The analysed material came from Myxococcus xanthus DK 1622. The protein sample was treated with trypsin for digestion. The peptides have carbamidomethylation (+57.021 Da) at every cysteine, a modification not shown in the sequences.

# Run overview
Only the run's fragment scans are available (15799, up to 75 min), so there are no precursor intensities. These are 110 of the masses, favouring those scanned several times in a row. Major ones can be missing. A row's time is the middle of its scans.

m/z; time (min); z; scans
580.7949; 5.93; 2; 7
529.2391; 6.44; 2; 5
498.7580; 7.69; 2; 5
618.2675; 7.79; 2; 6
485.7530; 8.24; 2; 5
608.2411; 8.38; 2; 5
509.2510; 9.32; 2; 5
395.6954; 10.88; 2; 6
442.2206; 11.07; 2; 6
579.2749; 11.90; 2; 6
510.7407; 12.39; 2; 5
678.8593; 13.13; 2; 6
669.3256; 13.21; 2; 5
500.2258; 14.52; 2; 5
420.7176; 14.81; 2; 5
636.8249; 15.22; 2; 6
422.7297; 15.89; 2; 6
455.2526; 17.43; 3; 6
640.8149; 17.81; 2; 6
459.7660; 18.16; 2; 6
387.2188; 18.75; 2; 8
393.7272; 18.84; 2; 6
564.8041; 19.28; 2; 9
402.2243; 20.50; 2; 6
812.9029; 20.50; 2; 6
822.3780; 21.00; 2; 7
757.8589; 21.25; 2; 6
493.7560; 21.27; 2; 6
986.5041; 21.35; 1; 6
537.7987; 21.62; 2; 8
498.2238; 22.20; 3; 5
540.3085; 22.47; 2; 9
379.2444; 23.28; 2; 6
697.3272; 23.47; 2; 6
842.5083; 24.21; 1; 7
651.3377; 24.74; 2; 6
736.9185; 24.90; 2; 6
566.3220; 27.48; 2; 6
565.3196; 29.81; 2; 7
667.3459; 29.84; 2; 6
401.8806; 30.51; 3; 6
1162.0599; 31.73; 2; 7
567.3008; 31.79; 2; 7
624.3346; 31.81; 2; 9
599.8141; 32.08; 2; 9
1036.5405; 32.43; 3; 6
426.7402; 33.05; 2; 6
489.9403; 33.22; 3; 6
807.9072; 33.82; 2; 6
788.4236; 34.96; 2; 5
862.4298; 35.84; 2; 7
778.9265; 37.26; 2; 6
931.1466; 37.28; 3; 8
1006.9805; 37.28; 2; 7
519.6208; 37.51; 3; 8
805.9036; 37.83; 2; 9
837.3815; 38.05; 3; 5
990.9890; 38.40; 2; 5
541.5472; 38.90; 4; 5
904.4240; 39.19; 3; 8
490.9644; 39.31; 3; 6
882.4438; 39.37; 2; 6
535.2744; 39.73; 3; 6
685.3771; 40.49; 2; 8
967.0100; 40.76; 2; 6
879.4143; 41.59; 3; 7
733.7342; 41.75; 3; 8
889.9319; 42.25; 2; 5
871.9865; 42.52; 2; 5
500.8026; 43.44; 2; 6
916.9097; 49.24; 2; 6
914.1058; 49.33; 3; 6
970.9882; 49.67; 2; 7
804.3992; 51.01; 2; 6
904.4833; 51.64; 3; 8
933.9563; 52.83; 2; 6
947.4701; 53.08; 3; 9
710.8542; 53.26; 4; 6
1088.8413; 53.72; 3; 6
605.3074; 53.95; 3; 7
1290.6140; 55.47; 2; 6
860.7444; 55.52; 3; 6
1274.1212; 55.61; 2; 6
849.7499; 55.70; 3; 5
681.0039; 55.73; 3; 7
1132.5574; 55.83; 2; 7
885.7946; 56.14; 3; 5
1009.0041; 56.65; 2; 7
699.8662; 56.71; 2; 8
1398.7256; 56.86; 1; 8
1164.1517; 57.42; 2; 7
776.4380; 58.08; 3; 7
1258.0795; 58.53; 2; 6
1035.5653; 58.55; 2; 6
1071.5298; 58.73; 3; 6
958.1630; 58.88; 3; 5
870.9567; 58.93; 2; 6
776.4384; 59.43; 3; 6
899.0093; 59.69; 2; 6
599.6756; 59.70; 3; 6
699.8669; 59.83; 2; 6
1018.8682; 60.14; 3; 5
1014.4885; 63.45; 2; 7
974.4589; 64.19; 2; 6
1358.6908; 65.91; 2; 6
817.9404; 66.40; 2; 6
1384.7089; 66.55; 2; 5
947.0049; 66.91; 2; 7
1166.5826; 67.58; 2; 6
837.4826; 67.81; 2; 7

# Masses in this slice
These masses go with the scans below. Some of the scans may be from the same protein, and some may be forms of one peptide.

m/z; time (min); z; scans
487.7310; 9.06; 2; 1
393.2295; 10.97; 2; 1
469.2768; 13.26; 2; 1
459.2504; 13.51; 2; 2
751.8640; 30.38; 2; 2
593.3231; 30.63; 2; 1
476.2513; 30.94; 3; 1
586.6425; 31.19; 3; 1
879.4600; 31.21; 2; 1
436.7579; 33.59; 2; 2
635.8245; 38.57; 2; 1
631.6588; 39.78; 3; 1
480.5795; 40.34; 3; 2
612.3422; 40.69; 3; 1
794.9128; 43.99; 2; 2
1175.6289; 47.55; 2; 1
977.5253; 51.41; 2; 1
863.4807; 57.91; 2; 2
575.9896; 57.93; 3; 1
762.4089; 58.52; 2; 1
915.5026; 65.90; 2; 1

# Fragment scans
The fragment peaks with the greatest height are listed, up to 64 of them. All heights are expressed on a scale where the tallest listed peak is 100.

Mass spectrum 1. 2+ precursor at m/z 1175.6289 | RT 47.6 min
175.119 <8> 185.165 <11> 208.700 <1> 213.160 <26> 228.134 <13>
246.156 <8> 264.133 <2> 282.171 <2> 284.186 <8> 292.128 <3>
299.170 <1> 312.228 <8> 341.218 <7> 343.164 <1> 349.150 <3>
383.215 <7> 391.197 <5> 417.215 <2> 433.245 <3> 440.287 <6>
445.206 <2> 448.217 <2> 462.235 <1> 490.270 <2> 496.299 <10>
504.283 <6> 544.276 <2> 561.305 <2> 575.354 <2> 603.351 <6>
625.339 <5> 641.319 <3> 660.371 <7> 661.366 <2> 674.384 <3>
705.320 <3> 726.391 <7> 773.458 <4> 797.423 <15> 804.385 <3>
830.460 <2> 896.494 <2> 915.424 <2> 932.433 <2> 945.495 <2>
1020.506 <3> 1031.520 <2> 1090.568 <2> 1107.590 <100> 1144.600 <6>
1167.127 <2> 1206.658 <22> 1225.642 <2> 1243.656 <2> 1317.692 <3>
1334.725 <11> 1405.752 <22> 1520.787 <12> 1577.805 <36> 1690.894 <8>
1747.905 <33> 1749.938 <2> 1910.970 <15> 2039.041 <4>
Annotated peaks: 175.12 (y1 +R) | 246.16 (y2 +A) | 383.22 (y3 +H) | 496.30 (y4 +L) | 625.34 (y5 +E) | 726.39 (y6 +T) | 797.42 (y7 +A) | 896.49 (y8 +V) | 1107.59 (y10 +PN) | 1206.66 (y11 +V) | 1334.73 (y12 +Q) | 1405.75 (y13 +A) | 1520.79 (y14 +D) | 1577.81 (y15 +G) | 1690.89 (y16 +L) | 1747.91 (y17 +G) | 1910.97 (y18 +Y) | 2039.04 (y19 +Q) | 213.16 (b2 +VL) | 312.23 (b3 +V) | 440.29 (b4 +Q) | 603.35 (b5 +Y) | 660.37 (b6 +G) | 773.46 (b7 +L) | 945.50 (b9 +GD) | 1144.60 (b11 +AQ) | 1090.57 (y10-NH3) | 1317.69 (y12-NH3) | 185.17 (a2) | 575.35 (a5) | 228.13 (int(VQ)) | 264.13 (int(QY-CO)) | 292.13 (int(QY)) | 299.17 (int(AQV)) | 341.22 (int(LVQ)) | 349.15 (int(QYG)) | 391.20 (int(VQY)) | 448.22 (int(VQYG)) | 462.24 (int(QYGL)) | 504.28 (int(LVQY))
Matches:
1. VLVQYGLGDAQVPNVATELHAR (very strong, 99%)
Protein: Lipoprotein (MXAN_6381, Q1CYL8)

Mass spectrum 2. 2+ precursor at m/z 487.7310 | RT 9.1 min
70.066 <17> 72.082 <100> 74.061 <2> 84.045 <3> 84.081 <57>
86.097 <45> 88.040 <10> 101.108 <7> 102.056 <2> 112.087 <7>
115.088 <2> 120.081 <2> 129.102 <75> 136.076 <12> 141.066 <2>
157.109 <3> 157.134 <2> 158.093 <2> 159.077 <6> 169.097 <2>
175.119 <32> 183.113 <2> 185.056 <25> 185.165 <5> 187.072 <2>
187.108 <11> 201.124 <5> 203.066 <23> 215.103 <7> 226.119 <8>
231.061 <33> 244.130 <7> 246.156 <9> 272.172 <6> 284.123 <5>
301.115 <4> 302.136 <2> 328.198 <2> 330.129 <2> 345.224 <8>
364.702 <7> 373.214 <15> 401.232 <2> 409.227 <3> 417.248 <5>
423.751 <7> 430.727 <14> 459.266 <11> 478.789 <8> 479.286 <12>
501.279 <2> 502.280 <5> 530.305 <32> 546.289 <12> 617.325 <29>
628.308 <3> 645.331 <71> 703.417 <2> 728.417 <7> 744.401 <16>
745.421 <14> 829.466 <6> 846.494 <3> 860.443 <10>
Annotated peaks: 175.12 (y1 +R) | 246.16 (y2 +A) | 345.22 (y3 +V) | 459.27 (y4 +N) | 530.31 (y5 +A) | 645.33 (y6 +D) | 744.40 (y7 +V) | 231.06 (b2 +DD) | 330.13 (b3 +V) | 157.11 (y1-H2O) | 158.09 (y1-NH3) | 328.20 (y3-NH3) | 628.31 (y6-NH3) | 88.04 (a1) | 203.07 (a2) | 302.14 (a3) | 159.08 (int(DA-CO)) | 187.07 (int(DA)) | 187.11 (int(DV-CO)) | 215.10 (int(DV)) | 301.12 (int(DAN)) | 72.08 (imm(V)) | 112.09 (imm(R-NH3))
Matches:
1. DDVDANVAR (very strong, 99%)
Protein: Lipoprotein (MXAN_6381, Q1CYL8)

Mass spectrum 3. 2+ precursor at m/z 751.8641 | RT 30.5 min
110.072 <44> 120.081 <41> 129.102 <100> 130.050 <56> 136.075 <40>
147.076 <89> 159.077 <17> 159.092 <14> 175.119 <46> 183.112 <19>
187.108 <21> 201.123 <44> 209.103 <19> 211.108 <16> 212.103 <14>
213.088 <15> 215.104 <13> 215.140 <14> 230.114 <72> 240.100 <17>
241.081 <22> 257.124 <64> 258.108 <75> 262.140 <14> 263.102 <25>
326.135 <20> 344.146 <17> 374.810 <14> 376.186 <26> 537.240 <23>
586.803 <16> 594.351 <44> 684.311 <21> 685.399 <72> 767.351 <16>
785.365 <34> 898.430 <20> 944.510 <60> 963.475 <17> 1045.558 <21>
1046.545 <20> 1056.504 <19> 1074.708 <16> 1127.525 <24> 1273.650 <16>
Annotated peaks: 147.08 (y1 +Q) | 376.19 (y3 +TQ) | 215.10 (b2 +DV) | 537.24 (b5 +ANH) | 684.31 (b6 +F) | 785.37 (b7 +T) | 898.43 (b8 +I) | 1056.50 (b10 +TG) | 130.05 (y1-NH3) | 257.12 (y2-H2O) | 258.11 (y2-NH3) | 767.35 (b7-H2O) | 187.11 (a2) | 212.10 (int(TGA-H2O)) | 230.11 (int(TGA)) | 110.07 (imm(H)) | 120.08 (imm(F))
Matches:
1. DVANHFTITGATQQ (very strong, 99%)
Protein: DUF4382 domain-containing protein (MXAN_3691, Q1D645)

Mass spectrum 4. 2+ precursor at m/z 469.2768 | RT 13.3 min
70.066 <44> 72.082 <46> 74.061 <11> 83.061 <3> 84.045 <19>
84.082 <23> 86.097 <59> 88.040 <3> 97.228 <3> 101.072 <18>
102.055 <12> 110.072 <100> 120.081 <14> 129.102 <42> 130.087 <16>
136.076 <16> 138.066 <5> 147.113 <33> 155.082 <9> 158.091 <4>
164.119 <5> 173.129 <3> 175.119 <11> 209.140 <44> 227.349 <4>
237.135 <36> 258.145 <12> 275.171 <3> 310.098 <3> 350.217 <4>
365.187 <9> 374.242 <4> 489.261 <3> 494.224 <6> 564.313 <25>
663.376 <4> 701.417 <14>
Annotated peaks: 147.11 (y1 +K) | 275.17 (y2 +Q) | 374.24 (y3 +V) | 489.26 (y4 +D) | 701.42 (y6 +LV) | 237.14 (b2 +HV) | 350.22 (b3 +L) | 564.31 (b5 +VD) | 663.38 (b6 +V) | 129.10 (y1-H2O) | 130.09 (y1-NH3) | 258.15 (y2-NH3) | 209.14 (a2) | 72.08 (imm(V)) | 84.05 (imm(Q-NH3)) | 84.08 (imm(K-NH3)) | 86.10 (imm(L/I)) | 88.04 (imm(D)) | 101.07 (imm(Q)) | 110.07 (imm(H))
Matches:
1. HVLVDVQK (very strong, 99%)
Protein: Uncharacterized protein (MXAN_6846, Q1CXB0)

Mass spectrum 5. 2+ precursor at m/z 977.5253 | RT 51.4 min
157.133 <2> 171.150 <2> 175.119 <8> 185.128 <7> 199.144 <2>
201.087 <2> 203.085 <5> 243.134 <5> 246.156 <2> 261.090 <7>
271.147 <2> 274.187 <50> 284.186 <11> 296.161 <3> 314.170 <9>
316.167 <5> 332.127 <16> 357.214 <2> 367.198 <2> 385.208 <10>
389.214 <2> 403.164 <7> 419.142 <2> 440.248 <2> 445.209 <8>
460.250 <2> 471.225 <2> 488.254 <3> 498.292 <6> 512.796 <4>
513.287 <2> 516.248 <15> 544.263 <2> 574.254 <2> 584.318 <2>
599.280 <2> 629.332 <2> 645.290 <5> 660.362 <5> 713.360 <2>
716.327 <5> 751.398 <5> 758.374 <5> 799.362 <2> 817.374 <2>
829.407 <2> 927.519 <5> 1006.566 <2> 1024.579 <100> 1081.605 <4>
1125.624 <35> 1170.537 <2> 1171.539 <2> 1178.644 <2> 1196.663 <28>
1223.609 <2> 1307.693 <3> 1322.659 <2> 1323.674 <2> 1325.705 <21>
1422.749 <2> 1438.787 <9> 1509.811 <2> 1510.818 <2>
Annotated peaks: 175.12 (y1 +R) | 274.19 (y2 +V) | 389.21 (y3 +D) | 460.25 (y4 +A) | 660.36 (y6 +TV) | 927.52 (y9 +PAV) | 1024.58 (y10 +P) | 512.80 (y10 2+) | 1125.62 (y11 +T) | 1196.66 (y12 +A) | 1325.71 (y13 +E) | 1438.79 (y14 +L) | 1509.81 (y15 +A) | 185.13 (b2 +LA) | 316.17 (b3 +M) | 445.21 (b4 +E) | 516.25 (b5 +A) | 629.33 (b6 +L) | 758.37 (b7 +E) | 829.41 (b8 +A) | 1006.57 (y10-H2O) | 1178.64 (y12-H2O) | 1307.69 (y13-H2O) | 157.13 (a2) | 488.25 (a5) | 201.09 (int(EA)) | 203.09 (int(AM)) | 243.13 (int(LE)) | 261.09 (int(ME)) | 296.16 (int(TPP)) | 314.17 (int(EAL)) | 332.13 (int(AME)) | 367.20 (int(ATPP)) | 385.21 (int(ALEA)) | 403.16 (int(AMEA)) | 1510.82 (y15 isotope)
Matches:
1. LAMEALEATPPAVTVADVR (strong, 90%)
Protein: Lipoprotein (MXAN_6381, Q1CYL8)

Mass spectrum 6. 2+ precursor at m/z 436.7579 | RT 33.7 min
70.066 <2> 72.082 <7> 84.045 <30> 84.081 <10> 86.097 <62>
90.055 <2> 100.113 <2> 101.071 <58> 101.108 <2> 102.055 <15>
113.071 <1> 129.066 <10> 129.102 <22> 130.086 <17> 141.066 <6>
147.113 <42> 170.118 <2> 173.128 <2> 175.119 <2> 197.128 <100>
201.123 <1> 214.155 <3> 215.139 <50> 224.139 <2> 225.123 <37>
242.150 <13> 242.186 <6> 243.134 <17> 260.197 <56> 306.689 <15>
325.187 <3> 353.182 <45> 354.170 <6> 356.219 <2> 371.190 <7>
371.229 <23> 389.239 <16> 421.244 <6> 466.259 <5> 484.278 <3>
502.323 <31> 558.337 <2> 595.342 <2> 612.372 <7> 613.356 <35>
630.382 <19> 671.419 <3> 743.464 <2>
Annotated peaks: 147.11 (y1 +K) | 260.20 (y2 +L) | 389.24 (y3 +E) | 502.32 (y4 +L) | 630.38 (y5 +Q) | 743.46 (y6 +L) | 243.13 (b2 +EL) | 371.19 (b3 +Q) | 484.28 (b4 +L) | 129.10 (y1-H2O) | 130.09 (y1-NH3) | 242.19 (y2-H2O) | 371.23 (y3-H2O) | 612.37 (y5-H2O) | 613.36 (y5-NH3) | 306.69 (y5-H2O 2+) | 225.12 (b2-H2O) | 353.18 (b3-H2O) | 354.17 (b3-NH3) | 102.06 (a1) | 215.14 (a2) | 214.16 (int(LQ-CO)) | 242.15 (int(LQ)) | 356.22 (int(LEL)) | 84.05 (imm(E-H2O)) | 84.08 (imm(K-NH3)) | 86.10 (imm(L/I)) | 101.07 (imm(Q)) | 101.11 (imm(K))
Matches:
1. ELQLELK (very strong, 99%)
Protein: Oxidoredutase membrane subunit, NrfD family (MXAN_6080, Q1CZF8)

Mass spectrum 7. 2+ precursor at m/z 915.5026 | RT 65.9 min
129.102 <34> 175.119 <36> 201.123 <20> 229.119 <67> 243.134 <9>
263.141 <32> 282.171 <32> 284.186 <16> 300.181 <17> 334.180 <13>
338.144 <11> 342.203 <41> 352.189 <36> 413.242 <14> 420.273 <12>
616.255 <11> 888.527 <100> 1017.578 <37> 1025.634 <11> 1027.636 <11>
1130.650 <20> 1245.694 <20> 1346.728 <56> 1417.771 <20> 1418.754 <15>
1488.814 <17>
Annotated peaks: 175.12 (y1 +R) | 888.53 (y8) | 1017.58 (y9 +E) | 1130.65 (y10 +L) | 1245.69 (y11 +D) | 1346.73 (y12 +T) | 1417.77 (y13 +A) | 1488.81 (y14 +A) | 229.12 (b2 +VE) | 342.20 (b3 +L) | 413.24 (b4 +A) | 201.12 (a2) | 243.13 (int(EL))
Matches:
1. VELAATDLEPLSVGFLR (very strong, 99%)
Protein: Membrane protein (MXAN_4740, Q1D371)

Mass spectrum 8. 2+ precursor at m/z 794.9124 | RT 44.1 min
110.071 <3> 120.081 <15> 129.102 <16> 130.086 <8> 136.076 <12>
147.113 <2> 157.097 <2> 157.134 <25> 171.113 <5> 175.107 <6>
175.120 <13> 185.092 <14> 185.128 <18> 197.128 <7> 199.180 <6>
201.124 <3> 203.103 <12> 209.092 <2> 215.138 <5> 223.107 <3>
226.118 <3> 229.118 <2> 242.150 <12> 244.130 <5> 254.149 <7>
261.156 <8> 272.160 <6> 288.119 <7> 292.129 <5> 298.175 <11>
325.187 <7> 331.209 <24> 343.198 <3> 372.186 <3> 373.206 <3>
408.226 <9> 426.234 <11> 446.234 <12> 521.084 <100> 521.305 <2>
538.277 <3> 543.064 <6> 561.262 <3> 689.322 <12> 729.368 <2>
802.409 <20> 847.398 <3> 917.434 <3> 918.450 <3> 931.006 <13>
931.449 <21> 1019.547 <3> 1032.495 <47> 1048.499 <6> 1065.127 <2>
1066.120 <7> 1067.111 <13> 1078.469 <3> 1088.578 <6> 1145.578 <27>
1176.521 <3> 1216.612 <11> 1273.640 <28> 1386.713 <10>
Annotated peaks: 175.12 (y1 +R) | 331.21 (y3 +GV) | 446.23 (y4 +D) | 561.26 (y5 +D) | 689.32 (y6 +Q) | 802.41 (y7 +L) | 931.45 (y8 +E) | 1032.50 (y9 +T) | 1145.58 (y10 +L) | 1216.61 (y11 +A) | 1273.64 (y12 +G) | 1386.71 (y13 +L) | 203.10 (b2 +TT) | 373.21 (b4 +LG) | 185.09 (b2-H2O) | 298.18 (b3-H2O) | 426.23 (b5-H2O) | 175.11 (a2) | 129.10 (int(GV-CO)) | 157.10 (int(GV)) | 157.13 (int(AL-CO)) | 171.11 (int(LG)) | 185.13 (int(AL)) | 197.13 (int(TL-H2O)) | 215.14 (int(TL)) | 242.15 (int(LQ)) | 254.15 (int(TLG-H2O)) | 272.16 (int(TLG)) | 343.20 (int(TLGA))
Matches:
1. TTLGALTELQDDGVR (very strong, 99%)
Protein: Lipoprotein (MXAN_6381, Q1CYL8)

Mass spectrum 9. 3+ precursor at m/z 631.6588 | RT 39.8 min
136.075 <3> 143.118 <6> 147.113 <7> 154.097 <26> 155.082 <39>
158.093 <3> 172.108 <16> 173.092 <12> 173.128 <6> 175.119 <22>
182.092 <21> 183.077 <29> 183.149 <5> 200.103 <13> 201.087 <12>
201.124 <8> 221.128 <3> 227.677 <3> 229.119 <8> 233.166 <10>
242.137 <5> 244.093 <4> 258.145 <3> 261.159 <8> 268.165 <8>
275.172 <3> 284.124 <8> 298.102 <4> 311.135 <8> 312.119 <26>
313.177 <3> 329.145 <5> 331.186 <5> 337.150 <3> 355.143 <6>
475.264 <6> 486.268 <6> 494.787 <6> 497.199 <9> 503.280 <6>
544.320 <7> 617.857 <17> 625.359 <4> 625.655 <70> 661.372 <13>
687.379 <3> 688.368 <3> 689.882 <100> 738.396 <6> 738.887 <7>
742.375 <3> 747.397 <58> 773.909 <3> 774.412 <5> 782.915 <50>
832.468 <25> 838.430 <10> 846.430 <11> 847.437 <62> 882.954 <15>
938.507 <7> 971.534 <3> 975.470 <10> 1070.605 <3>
Annotated peaks: 175.12 (y1 +R) | 475.26 (y4 +QAT) | 832.47 (y7 +PFI) | 494.79 (y8 2+ +R) | 544.32 (y9 2+ +V) | 617.86 (y10 2+ +F) | 661.37 (y11 2+ +S) | 689.88 (y12 2+ +G) | 747.40 (y13 2+ +D) | 782.92 (y14 2+ +A) | 847.44 (y15 2+ +E) | 882.95 (y16 2+ +A) | 200.10 (b2 +QA) | 329.15 (b3 +E) | 158.09 (y1-NH3) | 971.53 (y8-NH3) | 1070.61 (y9-NH3) | 738.40 (y13-H2O 2+) | 738.89 (y13-NH3 2+) | 773.91 (y14-H2O 2+) | 838.43 (y15-H2O 2+) | 182.09 (b2-H2O) | 183.08 (b2-NH3) | 311.14 (b3-H2O) | 312.12 (b3-NH3) | 497.20 (b5-H2O) | 172.11 (a2) | 625.66 (p-H2O 3+) | 155.08 (int(AT-H2O)) | 173.09 (int(AT)) | 201.09 (int(AE)) | 233.17 (int(FI-CO)) | 244.09 (int(ADG)) | 261.16 (int(FI)) | 486.27 (int(PFIQ)) | 774.41 (y14-H2O 2+ isotope)
Matches:
1. QAEADGSFVRPFIQATR (very strong, 99%)
Protein: Lipoprotein (MXAN_6381, Q1CYL8)

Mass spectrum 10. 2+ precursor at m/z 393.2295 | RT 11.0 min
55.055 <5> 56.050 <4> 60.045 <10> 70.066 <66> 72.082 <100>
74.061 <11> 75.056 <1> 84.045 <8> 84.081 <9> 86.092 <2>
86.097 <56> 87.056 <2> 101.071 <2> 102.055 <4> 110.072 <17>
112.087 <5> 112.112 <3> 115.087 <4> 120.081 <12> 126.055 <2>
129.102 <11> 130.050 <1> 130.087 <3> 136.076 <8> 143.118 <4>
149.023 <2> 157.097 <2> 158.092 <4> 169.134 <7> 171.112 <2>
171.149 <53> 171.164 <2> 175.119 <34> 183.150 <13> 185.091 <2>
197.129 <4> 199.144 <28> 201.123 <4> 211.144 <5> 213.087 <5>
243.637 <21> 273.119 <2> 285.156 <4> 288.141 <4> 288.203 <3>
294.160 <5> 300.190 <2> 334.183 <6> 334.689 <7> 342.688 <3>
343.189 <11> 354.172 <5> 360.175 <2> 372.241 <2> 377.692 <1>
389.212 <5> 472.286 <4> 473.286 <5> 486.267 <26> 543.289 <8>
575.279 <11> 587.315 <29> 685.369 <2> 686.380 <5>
Annotated peaks: 175.12 (y1 +R) | 389.21 (y3 +VD) | 486.27 (y4 +P) | 243.64 (y4 2+) | 587.32 (y5 +T) | 294.16 (y5 2+) | 686.38 (y6 +V) | 199.14 (b2 +VV) | 300.19 (b3 +T) | 158.09 (y1-NH3) | 273.12 (y2-NH3) | 285.16 (y5-H2O 2+) | 334.69 (y6-H2O 2+) | 171.15 (a2) | 169.13 (int(PV-CO)) | 197.13 (int(PV)) | 201.12 (int(VT)) | 70.07 (imm(P)) | 72.08 (imm(V)) | 74.06 (imm(T)) | 112.09 (imm(R-NH3))
Matches:
1. VVTPVDR (very strong, 99%)
Protein: Dolichyl-phosphate-mannose-protein mannosyltransferase family protein (MXAN_5585, Q1D0U9)

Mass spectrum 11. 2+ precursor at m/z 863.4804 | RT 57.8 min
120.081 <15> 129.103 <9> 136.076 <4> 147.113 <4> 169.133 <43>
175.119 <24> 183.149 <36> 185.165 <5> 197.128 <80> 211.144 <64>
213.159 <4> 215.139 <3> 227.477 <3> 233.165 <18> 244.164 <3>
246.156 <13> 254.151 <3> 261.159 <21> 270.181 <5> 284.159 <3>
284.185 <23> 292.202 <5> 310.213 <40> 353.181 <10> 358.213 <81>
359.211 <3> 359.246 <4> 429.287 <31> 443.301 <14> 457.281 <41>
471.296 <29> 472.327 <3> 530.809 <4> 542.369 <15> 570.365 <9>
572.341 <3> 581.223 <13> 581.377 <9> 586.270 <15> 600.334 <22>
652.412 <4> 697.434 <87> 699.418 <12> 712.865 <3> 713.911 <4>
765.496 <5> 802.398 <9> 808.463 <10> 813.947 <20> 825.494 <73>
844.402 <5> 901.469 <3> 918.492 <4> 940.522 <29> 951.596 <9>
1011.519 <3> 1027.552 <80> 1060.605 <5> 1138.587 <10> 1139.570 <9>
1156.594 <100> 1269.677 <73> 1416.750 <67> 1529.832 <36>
Annotated peaks: 175.12 (y1 +R) | 246.16 (y2 +A) | 472.33 (y4 +LL) | 697.43 (y7 +PGA) | 825.49 (y8 +Q) | 940.52 (y9 +D) | 1027.55 (y10 +S) | 1156.59 (y11 +E) | 1269.68 (y12 +L) | 1416.75 (y13 +F) | 1529.83 (y14 +L) | 813.95 (y15 2+ +P) | 197.13 (b2 +VP) | 310.21 (b3 +L) | 457.28 (b4 +F) | 570.37 (b5 +L) | 901.47 (b8 +ESD) | 808.46 (y8-NH3) | 1138.59 (y11-H2O) | 1139.57 (y11-NH3) | 292.20 (b3-H2O) | 1011.52 (b9-H2O) | 169.13 (a2) | 429.29 (a4) | 542.37 (a5) | 183.15 (int(PL-CO)) | 211.14 (int(PL)) | 233.17 (int(LF-CO)) | 261.16 (int(LF)) | 358.21 (int(PLF)) | 471.30 (int(PLFL)) | 120.08 (imm(F))
Matches:
1. VPLFLESDQPGALLAR (very strong, 99%)
Protein: Lipoprotein (MXAN_6381, Q1CYL8)

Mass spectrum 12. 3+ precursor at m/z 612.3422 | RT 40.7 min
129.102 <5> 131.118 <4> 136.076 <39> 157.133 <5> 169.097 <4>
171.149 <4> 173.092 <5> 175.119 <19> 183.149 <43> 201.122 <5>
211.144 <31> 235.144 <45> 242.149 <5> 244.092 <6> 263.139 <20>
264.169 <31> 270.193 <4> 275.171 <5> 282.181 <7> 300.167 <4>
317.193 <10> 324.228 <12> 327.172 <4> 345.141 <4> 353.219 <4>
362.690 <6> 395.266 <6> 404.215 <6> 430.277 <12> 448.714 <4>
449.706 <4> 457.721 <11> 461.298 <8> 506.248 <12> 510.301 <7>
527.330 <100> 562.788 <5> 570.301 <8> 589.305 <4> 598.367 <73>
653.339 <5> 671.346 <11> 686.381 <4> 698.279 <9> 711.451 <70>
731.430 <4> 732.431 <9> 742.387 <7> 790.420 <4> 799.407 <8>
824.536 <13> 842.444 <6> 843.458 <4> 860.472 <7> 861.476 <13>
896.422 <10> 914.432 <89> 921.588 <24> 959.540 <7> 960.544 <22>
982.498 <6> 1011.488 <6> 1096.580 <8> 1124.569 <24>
Annotated peaks: 175.12 (y1 +R) | 317.19 (y3 +AA) | 430.28 (y4 +L) | 527.33 (y5 +P) | 264.17 (y5 2+) | 598.37 (y6 +A) | 711.45 (y7 +L) | 824.54 (y8 +L) | 921.59 (y9 +P) | 461.30 (y9 2+) | 861.48 (y17 2+) | 270.19 (b2 +IR) | 570.30 (b5 +DGQ) | 671.35 (b6 +T) | 742.39 (b7 +A) | 799.41 (b8 +G) | 914.43 (b9 +D) | 457.72 (b9 2+) | 1011.49 (b10 +P) | 506.25 (b10 2+) | 1124.57 (b11 +L) | 562.79 (b11 2+) | 300.17 (y3-NH3) | 510.30 (y5-NH3) | 653.34 (b6-H2O) | 327.17 (b6-H2O 2+) | 362.69 (b7-H2O 2+) | 896.42 (b9-H2O) | 448.71 (b9-H2O 2+) | 1096.58 (a11) | 169.10 (int(AP)) | 173.09 (int(TA)) | 183.15 (int(PL-CO)) | 211.14 (int(PL)) | 244.09 (int(AGD)) | 282.18 (int(LAP)) | 324.23 (int(PLL)) | 345.14 (int(TAGD)) | 353.22 (int(APLA)) | 395.27 (int(PLLA))
Matches:
1. IRDGQTAGDPLLAPLAAR (very strong, 99%)
Protein: Lipoprotein (MXAN_6381, Q1CYL8)

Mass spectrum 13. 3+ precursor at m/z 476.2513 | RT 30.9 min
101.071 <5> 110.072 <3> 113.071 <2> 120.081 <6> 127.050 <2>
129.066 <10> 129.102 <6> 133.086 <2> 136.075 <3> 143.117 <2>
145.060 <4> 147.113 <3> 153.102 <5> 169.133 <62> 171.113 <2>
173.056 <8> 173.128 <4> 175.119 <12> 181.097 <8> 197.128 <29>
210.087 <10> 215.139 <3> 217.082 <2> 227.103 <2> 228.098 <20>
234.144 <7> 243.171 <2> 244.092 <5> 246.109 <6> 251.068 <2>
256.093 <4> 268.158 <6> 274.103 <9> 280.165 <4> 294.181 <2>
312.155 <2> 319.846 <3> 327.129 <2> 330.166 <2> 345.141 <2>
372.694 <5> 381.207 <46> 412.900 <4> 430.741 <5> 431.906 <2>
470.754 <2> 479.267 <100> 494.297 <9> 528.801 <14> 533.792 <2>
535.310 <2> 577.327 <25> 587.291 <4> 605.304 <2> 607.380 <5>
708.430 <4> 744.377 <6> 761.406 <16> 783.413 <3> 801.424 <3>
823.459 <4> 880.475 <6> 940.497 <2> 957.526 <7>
Annotated peaks: 175.12 (y1 +R) | 535.31 (y4 +GFR) | 268.16 (y4 2+) | 761.41 (y6 +PE) | 381.21 (y6 2+) | 430.74 (y7 2+ +V) | 957.53 (y8 +P) | 479.27 (y8 2+) | 528.80 (y9 2+ +V) | 577.33 (y10 2+ +P) | 173.06 (b2 +DG) | 274.10 (b3 +T) | 744.38 (y6-NH3) | 372.69 (y6-NH3 2+) | 940.50 (y8-NH3) | 470.75 (y8-NH3 2+) | 256.09 (b3-H2O) | 145.06 (a2) | 246.11 (a3) | 169.13 (int(PV-CO)) | 197.13 (int(PV)) | 227.10 (int(PE)) | 294.18 (int(PVP)) | 587.29 (int(PEGFR)) | 120.08 (imm(F))
Matches:
1. DGTPVPVPEGFRR (very strong, 99%)
Protein: Lipoprotein (MXAN_6381, Q1CYL8)
Another precursor seems to contribute: AGDTILFSK (2+, m/z 476.26): 129.07 (b2) | 147.11 (y1) | 234.14 (y2) | 244.09 (b3) | 345.14 (b4) | 494.30 (y4) | 607.38 (y5) | 708.43 (y6) | 823.46 (y7) | 880.48 (y8)

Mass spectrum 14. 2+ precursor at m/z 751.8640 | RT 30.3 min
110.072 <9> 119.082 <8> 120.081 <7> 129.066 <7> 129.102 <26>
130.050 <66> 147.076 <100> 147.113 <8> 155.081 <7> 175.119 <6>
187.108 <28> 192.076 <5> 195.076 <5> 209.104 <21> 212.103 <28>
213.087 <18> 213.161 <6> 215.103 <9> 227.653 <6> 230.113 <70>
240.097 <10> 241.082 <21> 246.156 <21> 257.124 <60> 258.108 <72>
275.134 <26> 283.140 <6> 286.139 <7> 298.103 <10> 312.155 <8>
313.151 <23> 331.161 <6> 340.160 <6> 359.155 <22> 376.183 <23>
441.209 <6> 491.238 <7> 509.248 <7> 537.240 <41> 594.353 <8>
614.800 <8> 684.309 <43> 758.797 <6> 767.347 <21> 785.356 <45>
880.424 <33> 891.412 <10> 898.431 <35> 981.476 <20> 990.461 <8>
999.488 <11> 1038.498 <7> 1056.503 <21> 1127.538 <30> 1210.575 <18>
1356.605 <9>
The same precursor as scan 3 and at about the same time. Shared peaks include scan 3's b2, b5, b6, b7, b8, b10, y1 and y3.
Annotated peaks: 147.08 (y1 +Q) | 275.13 (y2 +Q) | 376.18 (y3 +T) | 215.10 (b2 +DV) | 286.14 (b3 +A) | 537.24 (b5 +NH) | 684.31 (b6 +F) | 785.36 (b7 +T) | 898.43 (b8 +I) | 999.49 (b9 +T) | 1056.50 (b10 +G) | 1127.54 (b11 +A) | 614.80 (b12 2+ +T) | 129.07 (y1-H2O) | 130.05 (y1-NH3) | 257.12 (y2-H2O) | 258.11 (y2-NH3) | 359.16 (y3-NH3) | 767.35 (b7-H2O) | 880.42 (b8-H2O) | 441.21 (b8-NH3 2+) | 981.48 (b9-H2O) | 491.24 (b9-H2O 2+) | 1038.50 (b10-H2O) | 1210.58 (b12-H2O) | 187.11 (a2) | 509.25 (a5) | 212.10 (int(TQ-H2O)) | 230.11 (int(TQ)) | 331.16 (int(TGAT)) | 110.07 (imm(H)) | 120.08 (imm(F))
Matches:
1. DVANHFTITGATQQ (very strong, 99%)
Protein: DUF4382 domain-containing protein (MXAN_3691, Q1D645)

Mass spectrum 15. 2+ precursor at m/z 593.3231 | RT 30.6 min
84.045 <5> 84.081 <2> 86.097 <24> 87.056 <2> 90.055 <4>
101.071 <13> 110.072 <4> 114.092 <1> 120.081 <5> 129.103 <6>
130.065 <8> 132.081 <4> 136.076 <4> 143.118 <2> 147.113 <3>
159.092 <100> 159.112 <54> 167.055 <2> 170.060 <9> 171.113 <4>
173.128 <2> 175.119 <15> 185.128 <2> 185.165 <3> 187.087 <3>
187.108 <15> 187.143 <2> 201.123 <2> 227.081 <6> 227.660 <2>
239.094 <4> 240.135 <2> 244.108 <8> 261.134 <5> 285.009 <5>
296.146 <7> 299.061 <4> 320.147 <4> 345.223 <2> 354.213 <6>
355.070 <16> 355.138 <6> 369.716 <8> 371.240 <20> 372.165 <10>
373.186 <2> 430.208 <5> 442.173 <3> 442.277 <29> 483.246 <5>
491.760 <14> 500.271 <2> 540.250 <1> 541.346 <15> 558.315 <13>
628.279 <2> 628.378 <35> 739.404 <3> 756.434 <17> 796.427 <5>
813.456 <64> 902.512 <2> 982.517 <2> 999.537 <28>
Annotated peaks: 175.12 (y1 +R) | 371.24 (y3 +PV) | 442.28 (y4 +A) | 541.35 (y5 +V) | 628.38 (y6 +S) | 756.43 (y7 +Q) | 813.46 (y8 +G) | 999.54 (y9 +W) | 500.27 (y9 2+) | 187.11 (b2 +SV) | 373.19 (b3 +W) | 430.21 (b4 +G) | 354.21 (y3-NH3) | 739.40 (y7-NH3) | 369.72 (y7-H2O 2+) | 796.43 (y8-NH3) | 982.52 (y9-NH3) | 491.76 (y9-NH3 2+) | 159.11 (a2) | 143.12 (int(VA-CO)) | 171.11 (int(VA)) | 244.11 (int(WG)) | 372.17 (int(WGQ)) | 84.05 (imm(Q-NH3)) | 101.07 (imm(Q)) | 159.09 (imm(W))
Matches:
1. SVWGQSVAPVR (very strong, 99%)
Protein: Lipoprotein (MXAN_6381, Q1CYL8)

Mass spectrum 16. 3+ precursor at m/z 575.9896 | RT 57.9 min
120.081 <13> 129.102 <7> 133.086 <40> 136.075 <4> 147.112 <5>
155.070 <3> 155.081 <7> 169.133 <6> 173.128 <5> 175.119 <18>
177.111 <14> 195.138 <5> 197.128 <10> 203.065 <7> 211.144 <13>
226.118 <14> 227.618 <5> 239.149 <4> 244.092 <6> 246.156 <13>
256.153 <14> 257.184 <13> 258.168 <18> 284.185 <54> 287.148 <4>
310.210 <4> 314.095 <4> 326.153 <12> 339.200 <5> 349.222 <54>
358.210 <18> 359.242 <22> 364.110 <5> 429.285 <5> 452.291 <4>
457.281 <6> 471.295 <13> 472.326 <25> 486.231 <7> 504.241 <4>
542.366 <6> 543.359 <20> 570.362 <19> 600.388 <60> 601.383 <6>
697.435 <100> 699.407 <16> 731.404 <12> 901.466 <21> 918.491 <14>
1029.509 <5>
The same neutral mass as scan 11, in a different charge state and at about the same time. Shared peaks include that scan's b3, b4, b5, b8, y1, y2, y4 and y7.
Annotated peaks: 175.12 (y1 +R) | 246.16 (y2 +A) | 359.24 (y3 +L) | 472.33 (y4 +L) | 543.36 (y5 +A) | 600.39 (y6 +G) | 697.44 (y7 +P) | 349.22 (y7 2+) | 197.13 (b2 +VP) | 310.21 (b3 +L) | 457.28 (b4 +F) | 570.36 (b5 +L) | 699.41 (b6 +E) | 901.47 (b8 +SD) | 1029.51 (b9 +Q) | 169.13 (a2) | 429.29 (a4) | 542.37 (a5) | 155.08 (int(PG)) | 203.07 (int(SD)) | 211.14 (int(PL)) | 226.12 (int(QP)) | 244.09 (int(DQ)) | 339.20 (int(PGAL)) | 358.21 (int(PLF)) | 471.30 (int(PLFL)) | 120.08 (imm(F))
Matches:
1. VPLFLESDQPGALLAR (very strong, 99%)
Protein: Lipoprotein (MXAN_6381, Q1CYL8)

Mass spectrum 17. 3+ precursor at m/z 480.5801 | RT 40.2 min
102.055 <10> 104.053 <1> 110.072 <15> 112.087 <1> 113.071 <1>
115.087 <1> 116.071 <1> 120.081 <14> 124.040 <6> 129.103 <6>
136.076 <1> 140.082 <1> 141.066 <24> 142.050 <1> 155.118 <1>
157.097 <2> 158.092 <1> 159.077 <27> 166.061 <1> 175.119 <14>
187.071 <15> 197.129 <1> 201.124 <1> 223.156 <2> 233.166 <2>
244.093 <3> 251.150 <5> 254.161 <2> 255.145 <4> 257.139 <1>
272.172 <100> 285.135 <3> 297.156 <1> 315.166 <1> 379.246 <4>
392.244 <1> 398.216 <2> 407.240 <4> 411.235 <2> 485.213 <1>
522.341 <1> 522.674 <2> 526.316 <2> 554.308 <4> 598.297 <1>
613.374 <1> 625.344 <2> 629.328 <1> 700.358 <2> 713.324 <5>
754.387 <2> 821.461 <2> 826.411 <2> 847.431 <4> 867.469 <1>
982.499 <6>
Annotated peaks: 175.12 (y1 +R) | 272.17 (y2 +P) | 629.33 (y5 +ELD) | 315.17 (y5 2+) | 700.36 (y6 +A) | 847.43 (y7 +F) | 187.07 (b2 +GE) | 244.09 (b3 +G) | 297.16 (b6 2+ +VLH) | 158.09 (y1-NH3) | 254.16 (y2-H2O) | 255.15 (y2-NH3) | 159.08 (a2) | 129.10 (int(GV-CO)) | 157.10 (int(GV)) | 223.16 (int(LH-CO)) | 251.15 (int(LH)) | 257.14 (int(HF-CO)) | 285.14 (int(HF)) | 398.22 (int(LHF)) | 407.24 (int(GVLH)) | 485.21 (int(HFAE)) | 102.06 (imm(E)) | 110.07 (imm(H)) | 112.09 (imm(R-NH3)) | 120.08 (imm(F))
Matches:
1. GEGVLHFAELDPR (very strong, 99%)
Protein: Lipoprotein (MXAN_6381, Q1CYL8)

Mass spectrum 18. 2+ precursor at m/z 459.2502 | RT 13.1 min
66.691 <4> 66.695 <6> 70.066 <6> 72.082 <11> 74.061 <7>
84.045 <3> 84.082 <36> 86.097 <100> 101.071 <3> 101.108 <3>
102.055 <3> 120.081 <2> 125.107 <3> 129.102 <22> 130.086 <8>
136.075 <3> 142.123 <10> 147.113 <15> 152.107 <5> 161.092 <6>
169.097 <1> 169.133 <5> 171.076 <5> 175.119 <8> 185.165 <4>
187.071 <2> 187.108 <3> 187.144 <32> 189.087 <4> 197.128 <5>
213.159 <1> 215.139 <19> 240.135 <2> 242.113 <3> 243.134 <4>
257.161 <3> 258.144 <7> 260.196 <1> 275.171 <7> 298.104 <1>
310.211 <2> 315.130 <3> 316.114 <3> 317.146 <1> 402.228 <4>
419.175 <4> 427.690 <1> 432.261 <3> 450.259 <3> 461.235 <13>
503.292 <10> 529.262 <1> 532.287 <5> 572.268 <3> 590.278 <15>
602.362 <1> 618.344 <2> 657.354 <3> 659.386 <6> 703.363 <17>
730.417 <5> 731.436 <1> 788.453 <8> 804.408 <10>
Annotated peaks: 147.11 (y1 +K) | 275.17 (y2 +Q) | 461.24 (y4 +GE) | 590.28 (y5 +E) | 703.36 (y6 +I) | 804.41 (y7 +T) | 215.14 (b2 +LT) | 129.10 (y1-H2O) | 130.09 (y1-NH3) | 257.16 (y2-H2O) | 258.14 (y2-NH3) | 572.27 (y5-H2O) | 197.13 (b2-H2O) | 310.21 (b3-H2O) | 187.14 (a2) | 187.07 (int(EG)) | 243.13 (int(IE)) | 298.10 (int(EGE-H2O)) | 315.13 (int(GEQ)) | 316.11 (int(EGE)) | 74.06 (imm(T)) | 84.05 (imm(E-H2O)) | 84.08 (imm(K-NH3)) | 86.10 (imm(L/I)) | 101.07 (imm(Q)) | 101.11 (imm(K)) | 102.06 (imm(E))
Matches:
1. LTIEGEQK (very strong, 99%)
Protein: DUF4382 domain-containing protein (MXAN_3691, Q1D645)

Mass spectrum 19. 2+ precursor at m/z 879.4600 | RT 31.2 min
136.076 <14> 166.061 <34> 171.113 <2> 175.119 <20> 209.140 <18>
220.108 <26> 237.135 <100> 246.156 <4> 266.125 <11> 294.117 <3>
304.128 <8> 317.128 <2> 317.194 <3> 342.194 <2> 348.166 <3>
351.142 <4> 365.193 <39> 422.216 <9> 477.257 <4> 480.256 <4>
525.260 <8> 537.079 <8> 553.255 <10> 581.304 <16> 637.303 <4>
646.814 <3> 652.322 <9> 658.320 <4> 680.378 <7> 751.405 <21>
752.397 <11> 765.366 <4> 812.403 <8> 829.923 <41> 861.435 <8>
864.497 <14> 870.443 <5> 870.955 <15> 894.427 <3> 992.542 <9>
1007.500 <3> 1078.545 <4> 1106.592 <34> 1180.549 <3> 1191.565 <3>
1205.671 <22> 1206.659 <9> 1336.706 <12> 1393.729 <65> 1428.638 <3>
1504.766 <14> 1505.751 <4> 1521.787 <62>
Annotated peaks: 175.12 (y1 +R) | 246.16 (y2 +A) | 317.19 (y3 +A) | 480.26 (y4 +Y) | 581.30 (y5 +T) | 680.38 (y6 +V) | 751.41 (y7 +A) | 864.50 (y8 +L) | 992.54 (y9 +Q) | 1106.59 (y10 +N) | 1205.67 (y11 +V) | 1336.71 (y12 +M) | 1393.73 (y13 +G) | 1521.79 (y14 +Q) | 829.92 (y15 2+ +H) | 237.14 (b2 +VH) | 365.19 (b3 +Q) | 422.22 (b4 +G) | 553.26 (b5 +M) | 652.32 (b6 +V) | 894.43 (b8 +NQ) | 1007.50 (b9 +L) | 1078.55 (b10 +A) | 1504.77 (y14-NH3) | 752.40 (y14-H2O 2+) | 348.17 (b3-NH3) | 209.14 (a2) | 525.26 (a5) | 870.44 (p-H2O 2+) | 870.96 (p-NH3 2+) | 171.11 (int(AV)) | 266.13 (int(HQ)) | 317.13 (int(QGM)) | 136.08 (imm(Y))
Matches:
1. VHQGMVNQLAVTYAAR (very strong, 99%)
Protein: Lipoprotein (MXAN_6381, Q1CYL8)

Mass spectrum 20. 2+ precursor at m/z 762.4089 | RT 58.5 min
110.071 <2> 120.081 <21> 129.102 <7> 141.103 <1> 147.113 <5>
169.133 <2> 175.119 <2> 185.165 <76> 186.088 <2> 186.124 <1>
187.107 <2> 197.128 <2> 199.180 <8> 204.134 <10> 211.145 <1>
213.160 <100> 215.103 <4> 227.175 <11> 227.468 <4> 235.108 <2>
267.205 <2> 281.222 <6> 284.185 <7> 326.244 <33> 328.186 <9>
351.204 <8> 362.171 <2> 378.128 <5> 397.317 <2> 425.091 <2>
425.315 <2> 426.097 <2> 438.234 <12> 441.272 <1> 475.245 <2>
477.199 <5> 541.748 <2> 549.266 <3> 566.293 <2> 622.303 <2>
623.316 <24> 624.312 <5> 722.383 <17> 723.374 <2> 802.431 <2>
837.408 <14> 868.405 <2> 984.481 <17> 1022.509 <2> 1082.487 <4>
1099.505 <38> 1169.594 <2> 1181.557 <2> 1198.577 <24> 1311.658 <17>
Annotated peaks: 147.11 (y1 +K) | 204.13 (y2 +G) | 351.20 (y3 +F) | 438.23 (y4 +S) | 566.29 (y5 +Q) | 623.32 (y6 +G) | 722.38 (y7 +V) | 837.41 (y8 +D) | 984.48 (y9 +F) | 1099.51 (y10 +D) | 1198.58 (y11 +V) | 1311.66 (y12 +L) | 213.16 (b2 +VL) | 326.24 (b3 +L) | 425.32 (b4 +V) | 802.43 (b7 +DFD) | 129.10 (y1-H2O) | 186.12 (y2-H2O) | 187.11 (y2-NH3) | 549.27 (y5-NH3) | 1082.49 (y10-NH3) | 541.75 (y10-NH3 2+) | 1181.56 (y11-NH3) | 185.17 (a2) | 397.32 (a4) | 186.09 (int(GQ)) | 199.18 (int(LL-CO)) | 215.10 (int(VD)) | 227.18 (int(LL)) | 235.11 (int(SF)) | 328.19 (int(LVD)) | 362.17 (int(VDF)) | 378.13 (int(DFD)) | 441.27 (int(LLVD)) | 477.20 (int(VDFD)) | 120.08 (imm(F))
Matches:
1. VLLVDFDVGQSFGK (very strong, 99%)
Protein: DUF4382 domain-containing protein (MXAN_3691, Q1D645)

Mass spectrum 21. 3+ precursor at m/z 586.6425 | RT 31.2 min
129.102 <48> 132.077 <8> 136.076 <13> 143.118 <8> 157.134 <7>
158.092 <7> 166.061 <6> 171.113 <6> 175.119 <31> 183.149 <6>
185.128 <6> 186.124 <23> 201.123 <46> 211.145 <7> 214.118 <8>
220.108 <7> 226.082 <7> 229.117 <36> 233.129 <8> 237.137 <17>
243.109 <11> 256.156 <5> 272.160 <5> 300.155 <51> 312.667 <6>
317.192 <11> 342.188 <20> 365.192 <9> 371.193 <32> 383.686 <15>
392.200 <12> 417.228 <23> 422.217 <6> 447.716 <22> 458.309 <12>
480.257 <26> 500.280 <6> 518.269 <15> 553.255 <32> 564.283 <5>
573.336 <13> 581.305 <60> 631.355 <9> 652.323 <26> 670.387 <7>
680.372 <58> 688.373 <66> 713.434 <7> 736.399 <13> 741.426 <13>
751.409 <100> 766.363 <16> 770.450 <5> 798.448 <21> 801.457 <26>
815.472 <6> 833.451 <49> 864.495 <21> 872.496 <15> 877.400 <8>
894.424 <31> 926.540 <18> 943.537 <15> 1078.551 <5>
The same neutral mass as scan 19, at another charge and at about the same time. Shared peaks include that scan's b10, y1, y3, y4, y5, y6, y7 and y8.
Annotated peaks: 175.12 (y1 +R) | 317.19 (y3 +AA) | 480.26 (y4 +Y) | 581.31 (y5 +T) | 680.37 (y6 +V) | 751.41 (y7 +A) | 864.50 (y8 +L) | 237.14 (b2 +VH) | 365.19 (b3 +Q) | 422.22 (b4 +G) | 553.26 (b5 +M) | 652.32 (b6 +V) | 766.36 (b7 +N) | 383.69 (b7 2+) | 894.42 (b8 +Q) | 447.72 (b8 2+) | 1078.55 (b10 +LA) | 158.09 (y1-NH3) | 564.28 (y5-NH3) | 877.40 (b8-NH3) | 143.12 (int(AV-CO)) | 157.13 (int(LA-CO)) | 171.11 (int(AV)) | 185.13 (int(LA)) | 186.12 (int(VN-CO)) | 201.12 (int(VT)) | 214.12 (int(VN)) | 243.11 (int(NQ)) | 272.16 (int(AVT)) | 136.08 (imm(Y))
Matches:
1. VHQGMVNQLAVTYAAR (very strong, 99%)
Protein: Lipoprotein (MXAN_6381, Q1CYL8)
Another precursor seems to contribute: DIAAIGITNQR (2+, m/z 586.32): 229.12 (b2) | 300.16 (b3) | 371.19 (b4) | 518.27 (y4) | 631.36 (y5) | 688.37 (y6) | 801.46 (y7) | 872.50 (y8) | 943.54 (y9)

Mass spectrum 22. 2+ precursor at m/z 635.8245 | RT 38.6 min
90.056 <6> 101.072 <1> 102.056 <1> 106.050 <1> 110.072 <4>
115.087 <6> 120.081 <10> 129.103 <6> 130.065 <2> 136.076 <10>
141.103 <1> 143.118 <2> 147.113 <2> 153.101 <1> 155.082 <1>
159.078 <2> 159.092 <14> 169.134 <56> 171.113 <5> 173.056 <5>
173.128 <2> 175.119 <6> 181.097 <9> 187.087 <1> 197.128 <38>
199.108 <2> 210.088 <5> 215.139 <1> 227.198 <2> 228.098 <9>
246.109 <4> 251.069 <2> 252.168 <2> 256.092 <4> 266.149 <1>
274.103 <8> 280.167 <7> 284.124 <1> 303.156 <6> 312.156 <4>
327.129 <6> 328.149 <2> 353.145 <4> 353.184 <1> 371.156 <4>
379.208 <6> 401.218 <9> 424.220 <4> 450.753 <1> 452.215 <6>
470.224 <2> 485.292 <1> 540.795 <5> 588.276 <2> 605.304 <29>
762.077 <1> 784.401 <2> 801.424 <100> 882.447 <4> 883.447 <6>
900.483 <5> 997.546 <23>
Relative to scan 13, the neutral mass is about 156.10 Da lighter. The peaks in common include that scan's b2, b3 and y1. Moved by the same mass, divided by the ion's charge: scan 13's y4 to 379.21 (y3 here), y6 to 605.30 (y5 here), y8 to 801.42 (y7 here), y8 2+ to 401.22 (y7 2+ here), y9 2+ to 450.75 (y8 2+ here).
Annotated peaks: 175.12 (y1 +R) | 379.21 (y3 +GF) | 605.30 (y5 +PE) | 801.42 (y7 +PV) | 401.22 (y7 2+) | 450.75 (y8 2+ +V) | 997.55 (y9 +P) | 173.06 (b2 +DG) | 274.10 (b3 +T) | 371.16 (b4 +P) | 470.22 (b5 +V) | 588.28 (y5-NH3) | 784.40 (y7-NH3) | 540.80 (y10-H2O 2+) | 256.09 (b3-H2O) | 353.15 (b4-H2O) | 452.22 (b5-H2O) | 246.11 (a3) | 159.08 (int(GT)) | 169.13 (int(PV-CO)) | 171.11 (int(TP-CO)) | 181.10 (int(TP-H2O)) | 197.13 (int(PV)) | 199.11 (int(TP)) | 284.12 (int(PEG)) | 102.06 (imm(E)) | 120.08 (imm(F))
Matches:
1. DGTPVPVPEGFR (very strong, 99%)
Protein: Lipoprotein (MXAN_6381, Q1CYL8)

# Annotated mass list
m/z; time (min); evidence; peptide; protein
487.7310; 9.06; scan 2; DDVDANVAR; Lipoprotein (Q1CYL8)
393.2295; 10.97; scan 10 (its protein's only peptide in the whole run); VVTPVDR; Dolichyl-phosphate-mannose-protein mannosyltransferase family protein (Q1D0U9) (rests on one peptide)
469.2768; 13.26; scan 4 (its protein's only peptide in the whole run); HVLVDVQK; Uncharacterized protein (Q1CXB0) (rests on one peptide)
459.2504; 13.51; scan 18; LTIEGEQK; DUF4382 domain-containing protein (Q1D645)
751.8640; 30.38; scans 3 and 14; DVANHFTITGATQQ; DUF4382 domain-containing protein (Q1D645)
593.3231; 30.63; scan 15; SVWGQSVAPVR; Lipoprotein (Q1CYL8)
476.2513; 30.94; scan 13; DGTPVPVPEGFRR; Lipoprotein (Q1CYL8)
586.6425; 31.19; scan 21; VHQGMVNQLAVTYAAR; Lipoprotein (Q1CYL8)
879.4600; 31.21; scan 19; VHQGMVNQLAVTYAAR; Lipoprotein (Q1CYL8)
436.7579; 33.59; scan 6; ELQLELK; Oxidoredutase membrane subunit, NrfD family (Q1CZF8)
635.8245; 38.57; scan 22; DGTPVPVPEGFR; Lipoprotein (Q1CYL8)
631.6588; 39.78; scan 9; QAEADGSFVRPFIQATR; Lipoprotein (Q1CYL8)
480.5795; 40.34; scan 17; GEGVLHFAELDPR; Lipoprotein (Q1CYL8)
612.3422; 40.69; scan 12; IRDGQTAGDPLLAPLAAR; Lipoprotein (Q1CYL8)
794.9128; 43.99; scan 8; TTLGALTELQDDGVR; Lipoprotein (Q1CYL8)
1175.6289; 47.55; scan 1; VLVQYGLGDAQVPNVATELHAR; Lipoprotein (Q1CYL8)
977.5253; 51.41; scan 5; LAMEALEATPPAVTVADVR; Lipoprotein (Q1CYL8)
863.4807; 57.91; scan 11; VPLFLESDQPGALLAR; Lipoprotein (Q1CYL8)
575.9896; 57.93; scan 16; VPLFLESDQPGALLAR; Lipoprotein (Q1CYL8)
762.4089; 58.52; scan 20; VLLVDFDVGQSFGK; DUF4382 domain-containing protein (Q1D645)
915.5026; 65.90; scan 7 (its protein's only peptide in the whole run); VELAATDLEPLSVGFLR; Membrane protein (Q1D371) (rests on one peptide)

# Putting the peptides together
- Scans 1, 2, 5, 8, 9, 11, 12, 13, 15, 16, 17, 19, 21 and 22: 12 peptides of Lipoprotein (MXAN_6381, Q1CYL8). These scans cover residues 168-180, 214-244, 287-314, 322-337, 360-370, 382-398, 435-465 and 570-591 of its 681 residues.
- Scans 3, 14, 18 and 20: 3 peptides of DUF4382 domain-containing protein (MXAN_3691, Q1D645). These scans cover residues 204-225 and 341-354 of its 354 residues.